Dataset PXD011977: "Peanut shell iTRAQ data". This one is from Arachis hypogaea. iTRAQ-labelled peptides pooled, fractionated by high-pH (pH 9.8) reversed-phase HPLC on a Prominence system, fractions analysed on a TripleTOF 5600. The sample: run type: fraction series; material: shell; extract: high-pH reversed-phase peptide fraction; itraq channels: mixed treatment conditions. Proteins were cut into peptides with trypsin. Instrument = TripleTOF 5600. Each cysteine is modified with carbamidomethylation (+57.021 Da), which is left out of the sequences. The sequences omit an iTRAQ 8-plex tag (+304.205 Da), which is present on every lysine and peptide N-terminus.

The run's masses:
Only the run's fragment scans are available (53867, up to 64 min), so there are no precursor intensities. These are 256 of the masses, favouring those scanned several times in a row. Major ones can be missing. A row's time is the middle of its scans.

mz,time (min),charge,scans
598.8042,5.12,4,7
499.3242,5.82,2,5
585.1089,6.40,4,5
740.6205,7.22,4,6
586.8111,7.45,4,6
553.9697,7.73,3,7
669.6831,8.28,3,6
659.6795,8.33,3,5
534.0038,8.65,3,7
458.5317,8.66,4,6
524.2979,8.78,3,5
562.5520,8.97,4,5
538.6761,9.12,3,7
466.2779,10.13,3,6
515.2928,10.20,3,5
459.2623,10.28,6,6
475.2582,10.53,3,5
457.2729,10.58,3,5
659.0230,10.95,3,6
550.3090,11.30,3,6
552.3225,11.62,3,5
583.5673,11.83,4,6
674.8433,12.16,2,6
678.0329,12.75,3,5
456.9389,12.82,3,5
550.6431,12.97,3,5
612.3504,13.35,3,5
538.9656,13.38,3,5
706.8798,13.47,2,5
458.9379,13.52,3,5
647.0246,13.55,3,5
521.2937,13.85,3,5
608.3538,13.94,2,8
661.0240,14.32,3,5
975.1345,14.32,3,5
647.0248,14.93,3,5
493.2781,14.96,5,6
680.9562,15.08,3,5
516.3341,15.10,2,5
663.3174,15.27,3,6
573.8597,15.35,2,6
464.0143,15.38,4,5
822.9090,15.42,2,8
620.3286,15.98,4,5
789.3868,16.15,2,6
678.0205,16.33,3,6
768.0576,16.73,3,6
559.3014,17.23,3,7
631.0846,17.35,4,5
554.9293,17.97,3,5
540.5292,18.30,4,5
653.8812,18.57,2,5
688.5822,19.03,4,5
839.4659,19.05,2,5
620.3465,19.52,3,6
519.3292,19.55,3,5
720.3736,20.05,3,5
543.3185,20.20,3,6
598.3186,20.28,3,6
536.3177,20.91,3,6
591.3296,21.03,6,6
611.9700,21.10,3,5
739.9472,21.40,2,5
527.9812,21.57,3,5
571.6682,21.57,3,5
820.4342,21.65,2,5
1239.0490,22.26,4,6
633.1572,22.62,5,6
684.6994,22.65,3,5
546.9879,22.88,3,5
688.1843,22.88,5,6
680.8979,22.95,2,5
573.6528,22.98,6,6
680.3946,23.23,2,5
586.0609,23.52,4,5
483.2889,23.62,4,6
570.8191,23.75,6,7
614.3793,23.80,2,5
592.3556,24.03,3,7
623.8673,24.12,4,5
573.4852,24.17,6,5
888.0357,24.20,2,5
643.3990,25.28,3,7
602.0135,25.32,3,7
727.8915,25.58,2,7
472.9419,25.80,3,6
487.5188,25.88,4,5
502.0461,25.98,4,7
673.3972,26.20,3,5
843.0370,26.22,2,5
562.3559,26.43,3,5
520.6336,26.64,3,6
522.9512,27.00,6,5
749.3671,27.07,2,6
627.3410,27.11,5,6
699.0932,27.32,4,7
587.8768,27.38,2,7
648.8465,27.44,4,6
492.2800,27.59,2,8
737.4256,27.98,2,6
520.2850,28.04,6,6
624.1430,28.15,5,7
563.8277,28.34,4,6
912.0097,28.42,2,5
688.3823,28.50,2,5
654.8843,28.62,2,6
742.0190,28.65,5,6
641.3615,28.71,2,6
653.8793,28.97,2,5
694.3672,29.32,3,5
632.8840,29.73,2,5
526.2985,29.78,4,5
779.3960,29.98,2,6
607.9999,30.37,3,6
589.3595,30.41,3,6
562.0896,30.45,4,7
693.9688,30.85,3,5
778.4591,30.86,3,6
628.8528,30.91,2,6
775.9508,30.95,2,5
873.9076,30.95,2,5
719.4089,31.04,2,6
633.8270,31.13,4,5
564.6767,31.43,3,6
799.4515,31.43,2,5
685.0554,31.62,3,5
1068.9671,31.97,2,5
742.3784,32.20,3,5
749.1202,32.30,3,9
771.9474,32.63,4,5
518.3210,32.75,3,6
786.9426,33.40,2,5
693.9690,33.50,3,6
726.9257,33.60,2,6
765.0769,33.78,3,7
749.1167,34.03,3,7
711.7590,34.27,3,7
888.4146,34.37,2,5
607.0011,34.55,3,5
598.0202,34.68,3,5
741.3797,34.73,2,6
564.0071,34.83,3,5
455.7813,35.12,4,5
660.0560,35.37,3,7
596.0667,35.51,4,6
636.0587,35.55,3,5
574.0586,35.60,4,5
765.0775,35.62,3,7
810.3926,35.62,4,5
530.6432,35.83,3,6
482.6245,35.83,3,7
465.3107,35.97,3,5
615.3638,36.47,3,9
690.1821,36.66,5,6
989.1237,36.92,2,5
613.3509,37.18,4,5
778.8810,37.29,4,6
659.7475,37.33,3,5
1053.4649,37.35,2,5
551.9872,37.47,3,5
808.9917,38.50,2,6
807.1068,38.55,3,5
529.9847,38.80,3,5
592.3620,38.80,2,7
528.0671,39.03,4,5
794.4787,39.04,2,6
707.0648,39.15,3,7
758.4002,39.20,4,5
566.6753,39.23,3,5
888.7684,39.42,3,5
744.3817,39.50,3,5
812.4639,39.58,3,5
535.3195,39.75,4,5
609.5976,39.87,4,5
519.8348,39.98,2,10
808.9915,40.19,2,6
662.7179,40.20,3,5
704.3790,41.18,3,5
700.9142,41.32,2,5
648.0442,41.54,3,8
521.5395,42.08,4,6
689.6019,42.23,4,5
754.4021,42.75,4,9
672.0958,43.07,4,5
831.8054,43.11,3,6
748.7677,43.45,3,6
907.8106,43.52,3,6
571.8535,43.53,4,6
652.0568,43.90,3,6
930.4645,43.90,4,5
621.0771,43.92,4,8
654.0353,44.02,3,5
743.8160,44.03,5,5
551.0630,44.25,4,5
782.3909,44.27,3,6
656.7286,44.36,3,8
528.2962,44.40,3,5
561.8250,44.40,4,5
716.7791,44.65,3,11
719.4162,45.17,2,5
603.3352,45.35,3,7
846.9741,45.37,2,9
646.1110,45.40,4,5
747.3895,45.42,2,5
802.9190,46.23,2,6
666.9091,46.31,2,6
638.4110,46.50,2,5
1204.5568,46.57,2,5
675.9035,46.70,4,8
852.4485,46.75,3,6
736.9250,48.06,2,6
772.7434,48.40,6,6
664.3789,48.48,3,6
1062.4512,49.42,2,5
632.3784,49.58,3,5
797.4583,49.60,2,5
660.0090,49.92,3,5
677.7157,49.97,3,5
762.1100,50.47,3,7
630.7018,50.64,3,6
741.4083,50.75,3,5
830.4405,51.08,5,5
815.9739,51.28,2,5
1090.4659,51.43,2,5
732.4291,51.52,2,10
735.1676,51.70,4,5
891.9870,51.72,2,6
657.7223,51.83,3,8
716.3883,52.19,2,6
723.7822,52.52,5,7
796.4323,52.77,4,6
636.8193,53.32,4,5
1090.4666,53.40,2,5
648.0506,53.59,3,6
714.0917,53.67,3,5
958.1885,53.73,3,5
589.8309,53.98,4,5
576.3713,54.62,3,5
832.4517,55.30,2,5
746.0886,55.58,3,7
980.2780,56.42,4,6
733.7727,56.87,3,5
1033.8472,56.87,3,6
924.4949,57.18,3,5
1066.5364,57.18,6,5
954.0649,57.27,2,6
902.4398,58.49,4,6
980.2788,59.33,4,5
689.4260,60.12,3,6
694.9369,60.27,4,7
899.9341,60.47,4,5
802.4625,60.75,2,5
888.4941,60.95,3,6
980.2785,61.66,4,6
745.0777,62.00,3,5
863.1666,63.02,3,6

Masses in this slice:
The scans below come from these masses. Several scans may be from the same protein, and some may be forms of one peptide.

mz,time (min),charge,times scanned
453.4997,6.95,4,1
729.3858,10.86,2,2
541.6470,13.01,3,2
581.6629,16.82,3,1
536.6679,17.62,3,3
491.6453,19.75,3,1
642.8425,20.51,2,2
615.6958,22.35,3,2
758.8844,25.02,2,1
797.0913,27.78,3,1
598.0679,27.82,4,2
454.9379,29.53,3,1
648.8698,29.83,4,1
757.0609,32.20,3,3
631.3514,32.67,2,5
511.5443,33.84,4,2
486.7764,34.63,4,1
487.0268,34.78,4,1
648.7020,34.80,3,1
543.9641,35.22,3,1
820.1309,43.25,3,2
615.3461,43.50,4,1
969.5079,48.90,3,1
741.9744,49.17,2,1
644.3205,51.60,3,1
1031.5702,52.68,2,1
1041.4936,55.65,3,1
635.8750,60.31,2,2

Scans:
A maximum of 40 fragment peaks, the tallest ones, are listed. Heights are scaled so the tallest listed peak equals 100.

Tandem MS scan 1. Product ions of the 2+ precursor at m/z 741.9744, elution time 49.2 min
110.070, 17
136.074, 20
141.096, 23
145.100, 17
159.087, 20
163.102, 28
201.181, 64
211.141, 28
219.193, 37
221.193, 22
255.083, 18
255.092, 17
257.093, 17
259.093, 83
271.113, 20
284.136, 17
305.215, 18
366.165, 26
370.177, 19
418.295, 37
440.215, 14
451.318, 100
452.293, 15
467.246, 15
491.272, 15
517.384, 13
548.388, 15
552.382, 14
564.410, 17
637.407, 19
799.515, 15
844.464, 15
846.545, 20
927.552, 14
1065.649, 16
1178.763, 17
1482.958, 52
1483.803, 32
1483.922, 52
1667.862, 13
First choice: ILMLAWK
Probability: 0.85
Runners-up: none
Fragment assignments:
305.22: tag ion
418.30: b1
451.32: y1
637.41: y2
846.55: b5
1065.65: y6

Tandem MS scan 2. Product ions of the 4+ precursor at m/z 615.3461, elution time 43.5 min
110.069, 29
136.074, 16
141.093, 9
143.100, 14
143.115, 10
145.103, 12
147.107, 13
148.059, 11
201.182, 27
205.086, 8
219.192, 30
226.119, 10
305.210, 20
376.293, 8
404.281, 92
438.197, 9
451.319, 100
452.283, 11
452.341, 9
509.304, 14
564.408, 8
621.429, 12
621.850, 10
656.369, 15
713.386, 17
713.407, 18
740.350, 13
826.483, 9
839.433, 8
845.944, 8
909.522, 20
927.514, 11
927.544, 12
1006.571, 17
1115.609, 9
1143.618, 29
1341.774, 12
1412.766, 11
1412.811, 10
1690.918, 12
First choice: VPQETFHVVAYDFGIK
Probability: 0.99
Runners-up: none
Fragment assignments:
110.07: H immonium
136.07: Y immonium
226.12: internal PQ
376.29: a1
404.28: b1
451.32: y1
564.41: y2
621.43: y3
621.85: b8^2+
845.94: b12^2+
1006.57: b6
1143.62: b7
1341.77: b9
1412.77: b10
1690.92: b12

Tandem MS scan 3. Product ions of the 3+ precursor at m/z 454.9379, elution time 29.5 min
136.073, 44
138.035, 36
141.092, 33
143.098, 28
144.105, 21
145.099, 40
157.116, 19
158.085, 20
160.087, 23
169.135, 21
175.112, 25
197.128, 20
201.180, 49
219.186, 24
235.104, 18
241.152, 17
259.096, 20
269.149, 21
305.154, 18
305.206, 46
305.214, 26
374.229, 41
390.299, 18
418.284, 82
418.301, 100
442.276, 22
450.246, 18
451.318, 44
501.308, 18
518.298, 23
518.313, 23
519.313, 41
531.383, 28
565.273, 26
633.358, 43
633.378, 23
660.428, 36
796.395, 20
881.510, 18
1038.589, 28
First choice: LIEANPVFR
Probability: 0.30
Runners-up: none
Fragment assignments:
305.21: tag ion
390.30: a1
418.30: b1
518.31: y4
531.38: b2
660.43: b3

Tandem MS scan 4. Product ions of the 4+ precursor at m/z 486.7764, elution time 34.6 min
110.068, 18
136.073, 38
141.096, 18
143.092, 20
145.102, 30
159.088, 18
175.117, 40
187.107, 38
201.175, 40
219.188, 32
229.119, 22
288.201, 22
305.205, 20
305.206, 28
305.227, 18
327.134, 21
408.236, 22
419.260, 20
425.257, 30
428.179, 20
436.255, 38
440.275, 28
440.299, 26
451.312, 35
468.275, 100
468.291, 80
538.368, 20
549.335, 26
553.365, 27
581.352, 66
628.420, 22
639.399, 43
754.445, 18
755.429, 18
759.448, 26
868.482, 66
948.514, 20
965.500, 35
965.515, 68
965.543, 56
First choice: YLLDGLPNDTIHIR
Probability: 0.99
Runners-up: none
Fragment assignments:
110.07: H immonium
136.07: Y immonium
175.12: y1
288.20: y2
408.24: y3-NH3
425.26: y3
440.28: a1
468.28: b1
553.37: a2
581.35: b2
639.40: y5
965.52: y8

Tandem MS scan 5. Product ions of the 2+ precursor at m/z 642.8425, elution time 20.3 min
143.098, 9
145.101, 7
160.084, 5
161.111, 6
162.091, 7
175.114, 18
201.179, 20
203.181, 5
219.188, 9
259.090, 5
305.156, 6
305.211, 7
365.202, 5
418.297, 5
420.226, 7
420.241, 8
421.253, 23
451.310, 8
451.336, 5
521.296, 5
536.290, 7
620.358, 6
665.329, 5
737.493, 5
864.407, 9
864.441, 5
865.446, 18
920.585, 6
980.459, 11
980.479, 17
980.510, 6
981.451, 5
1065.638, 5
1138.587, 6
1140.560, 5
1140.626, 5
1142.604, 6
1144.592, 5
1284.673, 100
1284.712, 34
First choice: DTVEDVFR
Probability: 0.99
Runners-up: none
Fragment assignments:
305.16: y2-NH3
420.24: b1
421.25: y3
521.30: b2
536.29: y4
620.36: b3
665.33: y5
864.44: b5
865.45: y7
1284.67: precursor

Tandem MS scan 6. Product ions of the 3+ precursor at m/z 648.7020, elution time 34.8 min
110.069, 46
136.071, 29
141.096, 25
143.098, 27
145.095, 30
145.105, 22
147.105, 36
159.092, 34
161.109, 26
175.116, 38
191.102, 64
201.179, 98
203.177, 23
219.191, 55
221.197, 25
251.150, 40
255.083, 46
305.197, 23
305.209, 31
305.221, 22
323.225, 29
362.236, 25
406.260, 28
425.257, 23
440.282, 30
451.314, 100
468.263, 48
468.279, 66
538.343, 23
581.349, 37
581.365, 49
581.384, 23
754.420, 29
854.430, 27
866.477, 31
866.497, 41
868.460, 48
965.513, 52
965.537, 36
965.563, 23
The same neutral mass as scan 4, at another charge and at about the same time. The peaks in common include that scan's b1, b2, y1, y3 and y8.
First choice: YLLDGLPNDTIHIR
Probability: 0.99
Runners-up: none
Fragment assignments:
110.07: H immonium
175.12: y1
305.21: tag ion
425.26: y3
440.28: a1
468.28: b1
538.34: y4
581.37: b2
754.42: y6
866.50: b5
868.46: y7
965.51: y8

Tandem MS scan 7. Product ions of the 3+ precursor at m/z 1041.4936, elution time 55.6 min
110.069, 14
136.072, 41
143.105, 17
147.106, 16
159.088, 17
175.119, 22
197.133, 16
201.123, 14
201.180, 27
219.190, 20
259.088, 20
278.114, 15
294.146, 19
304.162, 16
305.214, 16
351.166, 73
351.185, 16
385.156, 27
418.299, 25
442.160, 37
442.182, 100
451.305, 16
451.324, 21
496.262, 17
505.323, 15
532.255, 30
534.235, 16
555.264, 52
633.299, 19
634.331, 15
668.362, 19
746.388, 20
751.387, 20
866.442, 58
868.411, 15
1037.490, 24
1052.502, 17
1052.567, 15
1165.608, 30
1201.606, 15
First choice: LSMDDWIDSNYNYYEYLTPEMR
Probability: 0.90
Runners-up: none
Fragment assignments:
175.12: y1
305.21: tag ion
418.30: b1
505.32: b2
532.26: y4
633.30: y5
746.39: y6
751.39: b4
1052.50: b6
1165.61: b7

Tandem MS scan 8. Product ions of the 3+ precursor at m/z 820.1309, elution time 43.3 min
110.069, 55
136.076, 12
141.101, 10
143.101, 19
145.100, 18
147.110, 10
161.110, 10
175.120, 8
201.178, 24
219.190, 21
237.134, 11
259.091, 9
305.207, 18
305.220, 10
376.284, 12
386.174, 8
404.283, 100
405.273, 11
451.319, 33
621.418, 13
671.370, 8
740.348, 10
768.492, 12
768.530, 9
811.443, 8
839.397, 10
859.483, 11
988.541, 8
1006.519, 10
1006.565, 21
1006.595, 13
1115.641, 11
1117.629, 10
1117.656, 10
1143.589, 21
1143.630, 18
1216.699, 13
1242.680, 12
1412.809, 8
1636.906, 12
The same neutral mass as scan 2, at another charge and at about the same time. Shared peaks include that scan's b1, b6, b7, y1 and y3.
First choice: VPQETFHVVAYDFGIK
Probability: 0.99
Runners-up: none
Fragment assignments:
110.07: H immonium
136.08: Y immonium
237.13: internal HV
376.28: a1
404.28: b1
451.32: y1
621.42: y3
671.37: b9^2+
768.49: y4
859.48: b5
988.54: b6-H2O
1006.57: b6
1117.63: y7
1143.63: b7
1216.70: y8
1242.68: b8
1412.81: b10

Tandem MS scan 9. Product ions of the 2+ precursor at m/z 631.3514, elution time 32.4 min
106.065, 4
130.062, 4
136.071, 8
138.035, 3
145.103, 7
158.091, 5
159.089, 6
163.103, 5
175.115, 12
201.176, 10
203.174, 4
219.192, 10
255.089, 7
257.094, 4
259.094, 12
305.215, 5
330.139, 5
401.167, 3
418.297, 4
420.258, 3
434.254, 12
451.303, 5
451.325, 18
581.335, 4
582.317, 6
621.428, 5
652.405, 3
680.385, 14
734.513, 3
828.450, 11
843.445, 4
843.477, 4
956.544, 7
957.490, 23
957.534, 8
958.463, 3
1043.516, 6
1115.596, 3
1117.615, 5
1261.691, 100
First choice: EFVYLMR
Probability: 0.98
Runners-up: none
Fragment assignments:
158.09: y1-NH3
175.12: y1
434.25: b1
582.32: y4
652.41: a3
680.39: b3
828.45: y6
843.45: b4
956.54: b5
1261.69: precursor

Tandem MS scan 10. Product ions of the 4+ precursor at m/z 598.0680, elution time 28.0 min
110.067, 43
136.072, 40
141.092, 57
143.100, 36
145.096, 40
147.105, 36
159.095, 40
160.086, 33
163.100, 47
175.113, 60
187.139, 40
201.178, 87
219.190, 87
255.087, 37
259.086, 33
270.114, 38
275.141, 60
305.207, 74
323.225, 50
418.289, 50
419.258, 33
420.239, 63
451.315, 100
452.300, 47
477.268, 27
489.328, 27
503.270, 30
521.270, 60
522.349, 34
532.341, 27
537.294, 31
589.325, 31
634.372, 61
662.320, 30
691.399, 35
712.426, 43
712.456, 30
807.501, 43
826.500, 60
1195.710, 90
First choice: DTITGETLSDPENPVVLER
Probability: 0.60
Runners-up: none
Fragment assignments:
420.24: b1
503.27: b2-H2O
634.37: b3
712.43: y6

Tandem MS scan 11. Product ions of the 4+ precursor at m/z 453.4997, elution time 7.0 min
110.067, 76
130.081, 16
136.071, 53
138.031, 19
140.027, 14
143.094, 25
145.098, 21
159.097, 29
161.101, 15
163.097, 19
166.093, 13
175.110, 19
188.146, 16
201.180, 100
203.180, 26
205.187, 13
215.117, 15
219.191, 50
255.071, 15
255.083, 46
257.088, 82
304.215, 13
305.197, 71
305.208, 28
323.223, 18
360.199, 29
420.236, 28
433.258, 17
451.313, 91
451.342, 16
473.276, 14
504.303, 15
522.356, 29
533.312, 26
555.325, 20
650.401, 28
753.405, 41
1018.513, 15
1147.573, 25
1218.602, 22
First choice: IDYGHQEAAAK
Probability: 0.98
Runners-up: none
Fragment assignments:
451.31: y1
522.36: y2
753.41: b4
1018.51: b6
1147.57: b7
1218.60: b8

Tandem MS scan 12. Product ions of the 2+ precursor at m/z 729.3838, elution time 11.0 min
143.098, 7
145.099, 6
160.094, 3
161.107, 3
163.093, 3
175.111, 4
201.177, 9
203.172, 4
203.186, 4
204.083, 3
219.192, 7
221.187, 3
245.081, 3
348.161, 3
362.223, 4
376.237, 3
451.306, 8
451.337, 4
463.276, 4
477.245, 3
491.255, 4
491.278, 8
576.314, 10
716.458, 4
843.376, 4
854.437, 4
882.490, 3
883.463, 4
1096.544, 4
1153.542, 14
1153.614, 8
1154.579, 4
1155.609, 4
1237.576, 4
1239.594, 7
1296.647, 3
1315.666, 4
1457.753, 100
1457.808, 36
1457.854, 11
First choice: GEIYDVSQSR
Probability: 0.90
Runners-up: none
Fragment assignments:
463.28: a2
477.25: y4
491.28: b2
576.31: y5
1096.54: y9
1457.75: precursor

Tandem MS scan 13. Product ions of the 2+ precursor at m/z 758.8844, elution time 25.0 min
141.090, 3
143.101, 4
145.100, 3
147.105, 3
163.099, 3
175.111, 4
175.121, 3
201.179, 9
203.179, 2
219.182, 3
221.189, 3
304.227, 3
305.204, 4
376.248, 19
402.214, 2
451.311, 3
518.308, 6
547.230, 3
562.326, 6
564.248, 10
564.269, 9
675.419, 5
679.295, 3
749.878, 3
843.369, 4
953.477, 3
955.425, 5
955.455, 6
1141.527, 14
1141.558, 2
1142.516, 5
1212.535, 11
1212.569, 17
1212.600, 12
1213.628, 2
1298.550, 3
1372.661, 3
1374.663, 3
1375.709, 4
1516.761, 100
First choice: AWLYDNMGSR
Probability: 0.99
Runners-up: none
Fragment assignments:
175.12: y1
376.25: b1
547.23: y5-NH3
562.33: b2
564.25: y5
675.42: b3
679.30: y6
749.88: precursor-H2O^2+
955.43: y8
1141.53: y9
1516.76: precursor

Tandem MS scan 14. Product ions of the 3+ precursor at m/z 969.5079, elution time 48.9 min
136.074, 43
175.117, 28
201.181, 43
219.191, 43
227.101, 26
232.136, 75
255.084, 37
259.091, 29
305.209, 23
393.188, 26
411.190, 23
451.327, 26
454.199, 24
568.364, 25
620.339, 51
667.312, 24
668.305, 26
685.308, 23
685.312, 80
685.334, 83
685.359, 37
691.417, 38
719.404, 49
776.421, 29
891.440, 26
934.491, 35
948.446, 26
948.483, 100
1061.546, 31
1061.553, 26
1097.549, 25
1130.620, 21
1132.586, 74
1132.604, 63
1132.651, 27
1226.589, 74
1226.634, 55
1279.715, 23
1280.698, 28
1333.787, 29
First choice: SNNVGDGLAFFIAAPETTIPPGSNGR
Probability: 0.90
Runners-up: none
Fragment assignments:
175.12: y1
620.34: b3
667.31: y7-NH3
719.40: b4
776.42: b5
891.44: b6
948.48: b7
1061.55: b8
1132.59: b9

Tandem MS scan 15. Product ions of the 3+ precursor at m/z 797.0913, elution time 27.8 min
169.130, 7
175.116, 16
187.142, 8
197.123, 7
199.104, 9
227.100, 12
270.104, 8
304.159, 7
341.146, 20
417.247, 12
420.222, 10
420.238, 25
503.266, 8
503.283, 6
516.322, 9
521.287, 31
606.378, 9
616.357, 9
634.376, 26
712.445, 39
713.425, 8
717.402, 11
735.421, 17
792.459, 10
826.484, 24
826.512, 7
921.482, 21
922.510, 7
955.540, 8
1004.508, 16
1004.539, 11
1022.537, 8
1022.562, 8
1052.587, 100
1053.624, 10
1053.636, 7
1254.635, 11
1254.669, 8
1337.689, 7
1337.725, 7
First choice: DTITGETLSDPENPVVLER
Probability: 0.99
Runners-up: none
Fragment assignments:
175.12: y1
304.16: y2
341.15: internal PEN
417.25: y3
420.24: b1
503.28: b2-H2O
516.32: y4
521.29: b2
606.38: a3
616.36: b3-H2O
634.38: b3
712.45: y6
717.40: b4-H2O
735.42: b4
826.48: y7
921.48: b6
1004.51: b7-H2O
1022.54: b7
1052.59: y9
1254.64: y11
1337.69: b10

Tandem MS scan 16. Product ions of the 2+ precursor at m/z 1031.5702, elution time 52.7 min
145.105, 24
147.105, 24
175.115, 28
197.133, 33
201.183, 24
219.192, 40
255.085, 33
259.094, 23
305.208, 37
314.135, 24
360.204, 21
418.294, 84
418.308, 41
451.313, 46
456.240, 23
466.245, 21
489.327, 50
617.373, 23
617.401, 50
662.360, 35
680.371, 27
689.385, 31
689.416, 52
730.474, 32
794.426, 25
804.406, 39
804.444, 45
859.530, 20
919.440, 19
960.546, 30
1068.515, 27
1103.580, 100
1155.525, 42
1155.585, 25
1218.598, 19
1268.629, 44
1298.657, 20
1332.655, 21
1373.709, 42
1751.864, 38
First choice: IAQLNDAIDDVSSQLR
Probability: 0.99
Runners-up: none
Fragment assignments:
175.12: y1
418.29: b1
489.33: b2
617.40: b3
689.39: y6
730.47: b4
804.41: y7
919.44: y8
1103.58: y10
1218.60: y11
1332.66: y12
1373.71: b10

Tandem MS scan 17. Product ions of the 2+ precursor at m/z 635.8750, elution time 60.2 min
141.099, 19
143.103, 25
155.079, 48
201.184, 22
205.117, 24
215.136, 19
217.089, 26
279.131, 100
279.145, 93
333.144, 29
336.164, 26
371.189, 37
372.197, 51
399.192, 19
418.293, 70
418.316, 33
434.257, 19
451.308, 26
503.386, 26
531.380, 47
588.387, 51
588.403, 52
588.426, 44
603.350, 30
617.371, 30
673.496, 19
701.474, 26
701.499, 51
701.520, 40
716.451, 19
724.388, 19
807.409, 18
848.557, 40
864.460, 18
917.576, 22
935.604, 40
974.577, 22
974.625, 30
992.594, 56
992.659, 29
First choice: LLGLFSGPY
Probability: 0.99
Runners-up: none
Fragment assignments:
279.13: y2
418.29: b1
503.39: a2
531.38: b2
588.40: b3
701.47: b4
848.56: b5
917.58: b6-H2O
935.60: b6
974.58: b7-H2O
992.59: b7

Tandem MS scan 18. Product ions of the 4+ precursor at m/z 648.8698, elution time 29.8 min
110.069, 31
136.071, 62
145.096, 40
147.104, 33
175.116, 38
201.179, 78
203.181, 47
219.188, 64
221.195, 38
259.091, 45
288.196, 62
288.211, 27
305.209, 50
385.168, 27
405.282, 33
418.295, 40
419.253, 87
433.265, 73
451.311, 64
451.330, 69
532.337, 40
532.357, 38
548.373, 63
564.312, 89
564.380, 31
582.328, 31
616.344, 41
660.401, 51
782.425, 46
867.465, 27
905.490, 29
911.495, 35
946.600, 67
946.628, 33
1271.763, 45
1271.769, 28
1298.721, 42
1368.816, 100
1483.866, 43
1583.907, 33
First choice: QMFAQVTNPPIDPIREK
Probability: 0.99
Runners-up: none
Fragment assignments:
564.31: b2
782.43: b4
946.60: y5
1271.76: y8
1368.82: y9
1583.91: y11

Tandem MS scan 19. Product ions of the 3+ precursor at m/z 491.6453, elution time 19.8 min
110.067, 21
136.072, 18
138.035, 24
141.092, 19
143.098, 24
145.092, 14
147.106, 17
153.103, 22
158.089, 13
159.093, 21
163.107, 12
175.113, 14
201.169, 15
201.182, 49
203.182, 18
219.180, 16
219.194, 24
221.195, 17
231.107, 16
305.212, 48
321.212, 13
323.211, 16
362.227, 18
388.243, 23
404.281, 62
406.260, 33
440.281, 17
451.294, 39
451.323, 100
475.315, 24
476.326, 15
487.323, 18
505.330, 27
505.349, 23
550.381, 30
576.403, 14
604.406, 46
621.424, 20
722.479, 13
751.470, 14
First choice: TVVFTAVK
Probability: 0.99
Runners-up: none
Fragment assignments:
305.21: tag ion
406.26: b1
451.32: y1
487.32: b2-H2O
505.33: b2
550.38: y2
576.40: a3
604.41: b3
621.42: y3
722.48: y4
751.47: b4

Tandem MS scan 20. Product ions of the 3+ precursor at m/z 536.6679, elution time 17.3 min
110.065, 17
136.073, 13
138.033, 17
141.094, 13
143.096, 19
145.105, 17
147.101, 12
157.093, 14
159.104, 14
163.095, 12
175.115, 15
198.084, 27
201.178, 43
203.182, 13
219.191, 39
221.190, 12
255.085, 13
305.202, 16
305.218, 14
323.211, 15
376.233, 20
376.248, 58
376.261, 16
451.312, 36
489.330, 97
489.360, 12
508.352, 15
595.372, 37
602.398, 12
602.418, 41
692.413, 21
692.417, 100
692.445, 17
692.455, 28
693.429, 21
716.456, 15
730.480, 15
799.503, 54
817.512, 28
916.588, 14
First choice: ALLQSVPSGK
Probability: 0.99
Runners-up: none
Fragment assignments:
376.25: b1
451.31: y1
489.33: b2
595.37: y3
602.42: b3
692.42: y4
730.48: b4
799.50: b5-H2O
817.51: b5
916.59: b6

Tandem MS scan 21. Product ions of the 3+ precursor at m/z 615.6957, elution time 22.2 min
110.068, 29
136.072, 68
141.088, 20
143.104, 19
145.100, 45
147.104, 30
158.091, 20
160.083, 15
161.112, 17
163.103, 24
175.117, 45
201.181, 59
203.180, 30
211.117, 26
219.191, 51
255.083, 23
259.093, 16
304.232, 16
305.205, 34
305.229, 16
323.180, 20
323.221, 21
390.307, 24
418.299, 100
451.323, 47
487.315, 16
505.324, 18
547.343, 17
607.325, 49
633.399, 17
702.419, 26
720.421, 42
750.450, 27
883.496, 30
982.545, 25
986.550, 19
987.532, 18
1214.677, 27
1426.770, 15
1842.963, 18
First choice: LSAGSYVLNANK
Probability: 0.99
Runners-up: none
Fragment assignments:
390.31: a1
418.30: b1
451.32: y1
487.32: b2-H2O
505.32: b2
633.40: b4
702.42: b5-H2O
720.42: b5
750.45: y4
883.50: b6
982.55: b7

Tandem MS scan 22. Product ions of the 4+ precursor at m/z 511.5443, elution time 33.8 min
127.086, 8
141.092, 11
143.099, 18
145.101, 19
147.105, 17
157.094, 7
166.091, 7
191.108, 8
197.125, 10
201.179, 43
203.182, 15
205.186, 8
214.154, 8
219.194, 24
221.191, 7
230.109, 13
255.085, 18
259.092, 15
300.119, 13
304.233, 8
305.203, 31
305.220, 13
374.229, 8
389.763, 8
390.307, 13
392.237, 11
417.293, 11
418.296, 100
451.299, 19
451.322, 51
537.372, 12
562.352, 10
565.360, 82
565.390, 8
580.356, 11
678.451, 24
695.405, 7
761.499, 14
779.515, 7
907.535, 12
First choice: LFLTQLSGPSDEK
Probability: 0.90
Runners-up: none
Fragment assignments:
300.12: internal PSD
390.31: a1
418.30: b1
451.32: y1
537.37: a2
562.35: y2-H2O
565.36: b2
580.36: y2
678.45: b3
761.50: b4-H2O

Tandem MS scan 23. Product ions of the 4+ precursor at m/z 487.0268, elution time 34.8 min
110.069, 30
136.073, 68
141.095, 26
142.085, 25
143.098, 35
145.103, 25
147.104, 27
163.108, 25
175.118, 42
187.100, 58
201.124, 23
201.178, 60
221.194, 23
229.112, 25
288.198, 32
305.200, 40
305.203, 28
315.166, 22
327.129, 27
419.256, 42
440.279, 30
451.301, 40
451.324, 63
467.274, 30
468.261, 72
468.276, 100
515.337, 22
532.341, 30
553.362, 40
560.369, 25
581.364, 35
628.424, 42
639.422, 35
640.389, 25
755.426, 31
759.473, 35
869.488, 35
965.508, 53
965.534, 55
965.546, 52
First choice: YLLDGLPNDTIHIR with an M+1 precursor
Probability: 0.45
Runners-up: none
Fragment assignments:
110.07: H immonium
136.07: Y immonium
175.12: y1
288.20: y2
327.13: internal PND
440.28: a1
468.28: b1
553.36: a2
581.36: b2
965.51: y8

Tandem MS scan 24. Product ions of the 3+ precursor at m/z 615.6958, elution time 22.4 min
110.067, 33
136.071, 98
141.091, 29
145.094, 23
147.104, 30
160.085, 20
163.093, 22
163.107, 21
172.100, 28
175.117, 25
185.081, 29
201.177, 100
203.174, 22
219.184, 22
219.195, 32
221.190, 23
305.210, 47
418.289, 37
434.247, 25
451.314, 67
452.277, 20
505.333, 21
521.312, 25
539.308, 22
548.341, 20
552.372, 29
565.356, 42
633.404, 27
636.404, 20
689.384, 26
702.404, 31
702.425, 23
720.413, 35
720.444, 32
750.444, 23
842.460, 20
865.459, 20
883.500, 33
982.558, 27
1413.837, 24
The same precursor as scan 21 and at about the same time. Recurring here: that scan's b1, b2, b5, b7, y1 and y4.
First choice: LSAGSYVLNANK
Probability: 0.99
Runners-up: none
Fragment assignments:
305.21: tag ion
418.29: b1
451.31: y1
505.33: b2
548.34: y2-NH3
565.36: y2
636.40: y3
702.40: b5-H2O
720.41: b5
750.44: y4
865.46: b6-H2O
982.56: b7

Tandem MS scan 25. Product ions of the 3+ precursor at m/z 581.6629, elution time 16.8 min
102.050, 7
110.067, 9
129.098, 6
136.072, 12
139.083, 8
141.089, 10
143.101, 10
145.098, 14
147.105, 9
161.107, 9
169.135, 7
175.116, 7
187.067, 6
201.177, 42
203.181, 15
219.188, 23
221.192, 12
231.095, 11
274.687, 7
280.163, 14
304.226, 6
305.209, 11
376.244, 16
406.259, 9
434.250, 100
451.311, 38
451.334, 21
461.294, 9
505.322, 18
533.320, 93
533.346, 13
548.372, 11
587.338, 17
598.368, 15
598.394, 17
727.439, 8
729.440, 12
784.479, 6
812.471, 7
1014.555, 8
First choice: EVPVTEGEFK
Probability: 0.99
Runners-up: none
Fragment assignments:
231.10: internal TE
305.21: tag ion
406.26: a1
434.25: b1
451.31: y1
505.32: a2
533.32: b2
598.39: y2
727.44: y3
729.44: b4
812.47: b5-H2O
1014.56: y6

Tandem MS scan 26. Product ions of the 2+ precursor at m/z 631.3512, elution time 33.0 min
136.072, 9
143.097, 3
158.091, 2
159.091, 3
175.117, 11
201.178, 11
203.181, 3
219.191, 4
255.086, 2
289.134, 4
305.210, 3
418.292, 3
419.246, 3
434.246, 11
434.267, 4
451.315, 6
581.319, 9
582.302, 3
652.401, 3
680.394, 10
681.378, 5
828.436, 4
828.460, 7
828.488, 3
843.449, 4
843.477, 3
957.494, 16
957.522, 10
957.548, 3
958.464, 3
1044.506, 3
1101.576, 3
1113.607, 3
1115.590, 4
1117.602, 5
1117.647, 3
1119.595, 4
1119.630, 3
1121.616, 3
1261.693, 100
Same precursor as scan 9. Shared peaks include scan 9's b1, b3, b4, y1 and y6.
First choice: EFVYLMR
Probability: 0.99
Runners-up: none
Fragment assignments:
136.07: Y immonium
158.09: y1-NH3
175.12: y1
289.13: y2-NH3
305.21: tag ion
419.25: y3
434.25: b1
581.32: b2
582.30: y4
652.40: a3
680.39: b3
681.38: y5
828.44: y6
843.45: b4

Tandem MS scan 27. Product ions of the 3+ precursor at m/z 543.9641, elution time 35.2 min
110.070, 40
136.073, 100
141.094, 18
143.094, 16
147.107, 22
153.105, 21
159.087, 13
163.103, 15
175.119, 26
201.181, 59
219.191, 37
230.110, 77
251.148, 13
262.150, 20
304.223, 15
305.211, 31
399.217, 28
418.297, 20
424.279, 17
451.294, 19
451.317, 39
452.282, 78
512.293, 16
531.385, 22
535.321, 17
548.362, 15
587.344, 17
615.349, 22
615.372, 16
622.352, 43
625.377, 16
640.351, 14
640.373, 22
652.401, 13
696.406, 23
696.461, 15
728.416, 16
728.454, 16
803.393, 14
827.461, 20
First choice: FTSYMALIHSR
Probability: 0.99
Runners-up: none
Fragment assignments:
110.07: H immonium
136.07: Y immonium
175.12: y1
251.15: internal IH
262.15: y2
305.21: tag ion
399.22: y3
424.28: a1
452.28: b1
512.29: y4
535.32: b2-H2O
622.35: b3-H2O
625.38: y5
640.35: b3
696.41: y6
827.46: y7

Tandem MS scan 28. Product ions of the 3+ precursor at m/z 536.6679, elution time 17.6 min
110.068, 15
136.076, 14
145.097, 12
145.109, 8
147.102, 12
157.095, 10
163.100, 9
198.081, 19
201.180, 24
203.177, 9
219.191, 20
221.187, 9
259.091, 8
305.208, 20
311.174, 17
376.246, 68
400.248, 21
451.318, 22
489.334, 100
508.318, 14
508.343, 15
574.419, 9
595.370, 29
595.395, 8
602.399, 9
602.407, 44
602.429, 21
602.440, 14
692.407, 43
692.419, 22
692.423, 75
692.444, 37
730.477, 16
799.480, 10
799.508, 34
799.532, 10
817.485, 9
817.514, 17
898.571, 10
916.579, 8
The same precursor as scan 20 and at about the same time. Shared peaks include scan 20's b1, b2, b4, b5, b6, y1, y3 and y4.
First choice: ALLQSVPSGK
Probability: 0.99
Runners-up: none
Fragment assignments:
376.25: b1
451.32: y1
489.33: b2
508.34: y2
574.42: a3
595.37: y3
692.42: y4
730.48: b4
799.51: b5-H2O
817.51: b5
898.57: b6-H2O
916.58: b6

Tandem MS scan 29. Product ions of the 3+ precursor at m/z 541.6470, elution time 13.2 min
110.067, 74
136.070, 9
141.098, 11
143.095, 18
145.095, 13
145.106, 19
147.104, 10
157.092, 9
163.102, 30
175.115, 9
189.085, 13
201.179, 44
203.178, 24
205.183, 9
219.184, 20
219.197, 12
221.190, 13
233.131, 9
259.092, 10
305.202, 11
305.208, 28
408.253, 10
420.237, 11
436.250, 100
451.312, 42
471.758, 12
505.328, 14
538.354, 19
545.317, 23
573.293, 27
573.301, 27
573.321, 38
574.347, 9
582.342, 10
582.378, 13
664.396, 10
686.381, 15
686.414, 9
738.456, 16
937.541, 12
First choice: MHIAQGVMK
Probability: 0.99
Runners-up: none
Fragment assignments:
408.25: a1
436.25: b1
451.31: y1
471.76: b6^2+
545.32: a2
573.32: b2
664.40: y3-NH3
738.46: y4
937.54: y6

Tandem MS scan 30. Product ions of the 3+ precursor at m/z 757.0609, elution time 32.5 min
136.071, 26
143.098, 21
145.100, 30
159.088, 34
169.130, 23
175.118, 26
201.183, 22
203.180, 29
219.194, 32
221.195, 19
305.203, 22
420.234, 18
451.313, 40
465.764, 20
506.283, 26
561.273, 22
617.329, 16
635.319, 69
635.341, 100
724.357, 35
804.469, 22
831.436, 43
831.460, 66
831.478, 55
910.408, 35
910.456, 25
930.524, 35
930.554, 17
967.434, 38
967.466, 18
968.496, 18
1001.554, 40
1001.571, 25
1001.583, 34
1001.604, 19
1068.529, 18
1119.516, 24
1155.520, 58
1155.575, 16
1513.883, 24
First choice: NSEPVVALSTGWYNQGSR
Probability: 0.99
Runners-up: none
Fragment assignments:
175.12: y1
506.28: b2
561.27: y5
617.33: b3-H2O
635.34: b3
831.46: b5
910.41: y7
930.52: b6
967.43: y8
1001.55: b7
1155.52: y10

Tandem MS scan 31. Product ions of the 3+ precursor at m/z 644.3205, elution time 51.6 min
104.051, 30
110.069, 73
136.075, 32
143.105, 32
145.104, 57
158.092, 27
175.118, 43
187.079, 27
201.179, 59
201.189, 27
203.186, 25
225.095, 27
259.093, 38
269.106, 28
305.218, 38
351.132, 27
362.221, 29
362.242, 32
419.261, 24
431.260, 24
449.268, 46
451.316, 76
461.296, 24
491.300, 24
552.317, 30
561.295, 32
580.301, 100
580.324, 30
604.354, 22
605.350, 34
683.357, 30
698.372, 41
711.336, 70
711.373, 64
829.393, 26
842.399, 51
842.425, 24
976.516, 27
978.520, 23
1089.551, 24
First choice: GSMMMIFMHSIGER
Probability: 0.99
Runners-up: none
Fragment assignments:
104.05: M immonium
110.07: H immonium
158.09: y1-NH3
175.12: y1
431.26: b2-H2O
449.27: b2
552.32: a3
561.30: y5
580.30: b3
711.34: b4
829.39: y7
842.40: b5
1089.55: y9

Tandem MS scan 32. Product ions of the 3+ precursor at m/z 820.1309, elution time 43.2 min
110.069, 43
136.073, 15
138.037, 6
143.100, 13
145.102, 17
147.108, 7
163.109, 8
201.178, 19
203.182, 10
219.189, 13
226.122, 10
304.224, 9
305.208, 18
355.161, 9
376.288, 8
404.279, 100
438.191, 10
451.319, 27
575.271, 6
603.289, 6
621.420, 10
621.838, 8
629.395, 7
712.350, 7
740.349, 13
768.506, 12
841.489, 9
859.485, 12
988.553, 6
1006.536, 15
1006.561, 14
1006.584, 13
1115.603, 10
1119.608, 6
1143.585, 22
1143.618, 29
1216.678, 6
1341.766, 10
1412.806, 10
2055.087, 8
The same precursor as scan 8 and at about the same time. The peaks in common include scan 8's b5, b6, b7, b10, y1, y3, y4 and y8.
First choice: VPQETFHVVAYDFGIK
Probability: 0.99
Runners-up: none
Fragment assignments:
110.07: H immonium
226.12: internal PQ
355.16: internal PQE
376.29: a1
404.28: b1
451.32: y1
621.42: y3
621.84: b8^2+
629.40: b3
768.51: y4
859.49: b5
988.55: b6-H2O
1006.56: b6
1143.62: b7
1216.68: y8
1341.77: b9
1412.81: b10
2055.09: y15

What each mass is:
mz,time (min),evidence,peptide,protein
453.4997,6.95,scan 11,IDYGHQEAAAK,glutamate synthase (NADH) (A0A445CAS1)
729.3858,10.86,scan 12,GEIYDVSQSR,Cytochrome b5 heme-binding domain-containing protein (A0A445CZB2)
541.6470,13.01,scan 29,MHIAQGVMK,tyrosine--tRNA ligase (A0A445E7G1)
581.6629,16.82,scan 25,EVPVTEGEFK,Cytochrome b5 heme-binding domain-containing protein (A0A445CZB2)
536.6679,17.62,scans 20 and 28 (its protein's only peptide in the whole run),ALLQSVPSGK,peptidylprolyl isomerase (A0A444XZ95) (rests on one peptide)
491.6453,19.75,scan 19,TVVFTAVK,RNA helicase (A0A445DVI1)
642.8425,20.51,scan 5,DTVEDVFR,RNA helicase (A0A445DVI1)
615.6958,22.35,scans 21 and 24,LSAGSYVLNANK,"Elongation factor G, chloroplastic (A0A445ASQ8)"
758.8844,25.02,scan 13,AWLYDNMGSR,CTLH domain-containing protein (A0A445EMG6)
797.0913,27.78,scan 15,DTITGETLSDPENPVVLER,"Elongation factor G, chloroplastic (A0A445ASQ8)"
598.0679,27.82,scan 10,DTITGETLSDPENPVVLER (uncertain),"Elongation factor G, chloroplastic (A0A445ASQ8), if the peptide is right"
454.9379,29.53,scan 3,LIEANPVFR (only a guess),"CTLH domain-containing protein (A0A445EMG6), if the peptide is right"
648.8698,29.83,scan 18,QMFAQVTNPPIDPIREK,glutamate synthase (NADH) (A0A445CAS1)
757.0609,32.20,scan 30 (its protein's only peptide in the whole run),NSEPVVALSTGWYNQGSR,Kiwellin (A0A444Y7V7) (rests on one peptide)
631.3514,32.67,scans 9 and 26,EFVYLMR,carbamoyl-phosphate synthase (glutamine-hydrolyzing) (A0A444X1R7)
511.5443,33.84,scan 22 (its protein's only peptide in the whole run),LFLTQLSGPSDEK,SMP-30/Gluconolactonase/LRE-like region domain-containing protein (A0A444XHY4) (rests on one peptide)
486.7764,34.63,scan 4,YLLDGLPNDTIHIR,glutamate synthase (NADH) (A0A445CAS1)
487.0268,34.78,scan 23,YLLDGLPNDTIHIR with an M+1 precursor (only a guess),"glutamate synthase (NADH) (A0A445CAS1), if the peptide is right"
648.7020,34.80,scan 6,YLLDGLPNDTIHIR,glutamate synthase (NADH) (A0A445CAS1)
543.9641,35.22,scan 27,FTSYMALIHSR,a variant or close relative of glutamate synthase (NADH) (A0A445CAS1)
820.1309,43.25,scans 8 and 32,VPQETFHVVAYDFGIK,carbamoyl-phosphate synthase (glutamine-hydrolyzing) (A0A444X1R7)
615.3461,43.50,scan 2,VPQETFHVVAYDFGIK,carbamoyl-phosphate synthase (glutamine-hydrolyzing) (A0A444X1R7)
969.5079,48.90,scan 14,SNNVGDGLAFFIAAPETTIPPGSNGR,Legume lectin domain-containing protein (A0A445CGB9)
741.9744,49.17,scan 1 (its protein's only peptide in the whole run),ILMLAWK,Defective in cullin neddylation protein (A0A445BQL5) (rests on one peptide)
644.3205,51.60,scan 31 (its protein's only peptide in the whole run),GSMMMIFMHSIGER,Uncharacterized protein (A0A444YKS3) (rests on one peptide)
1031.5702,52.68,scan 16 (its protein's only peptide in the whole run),IAQLNDAIDDVSSQLR,Localized to the inner membrane of the chloroplast (A0A445CD23) (rests on one peptide)
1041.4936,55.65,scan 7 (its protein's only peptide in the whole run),LSMDDWIDSNYNYYEYLTPEMR,Choline transporter-like protein (A0A445BZ93) (rests on one peptide)
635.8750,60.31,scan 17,LLGLFSGPY,Legume lectin domain-containing protein (A0A445CGB9)

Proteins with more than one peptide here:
- Scans 2, 8, 9, 26 and 32: 2 peptides of carbamoyl-phosphate synthase (glutamine-hydrolyzing) (Ahy_B10g102265, A0A444X1R7). These scans cover residues 242-257 and 423-429 of its 448 residues.
- Scans 4, 6, 11, 18 and 27: 4 peptides of glutamate synthase (NADH) (Ahy_A07g034061, A0A445CAS1) or of its close relatives. Scan 23 may belong here too.
- Scans 5 and 19: 2 peptides of RNA helicase (Ahy_A03g013368, A0A445DVI1). These scans cover residues 373-380 and 450-457 of its 991 residues.
- Scans 12 and 25: 2 peptides of Cytochrome b5 heme-binding domain-containing protein (Ahy_A05g021999, A0A445CZB2). These scans cover residues 95-104 and 170-179 of its 222 residues.
- Scans 14 and 17: 2 peptides of Legume lectin domain-containing protein (Ahy_A07g036504, A0A445CGB9). These scans cover residues 83-117 of its 239 residues.
- Scans 15, 21 and 24: 2 peptides of Elongation factor G, chloroplastic (Ahy_B01g053859, A0A445ASQ8). These scans cover residues 420-431 and 467-485 of its 781 residues. Scan 10 may belong here too.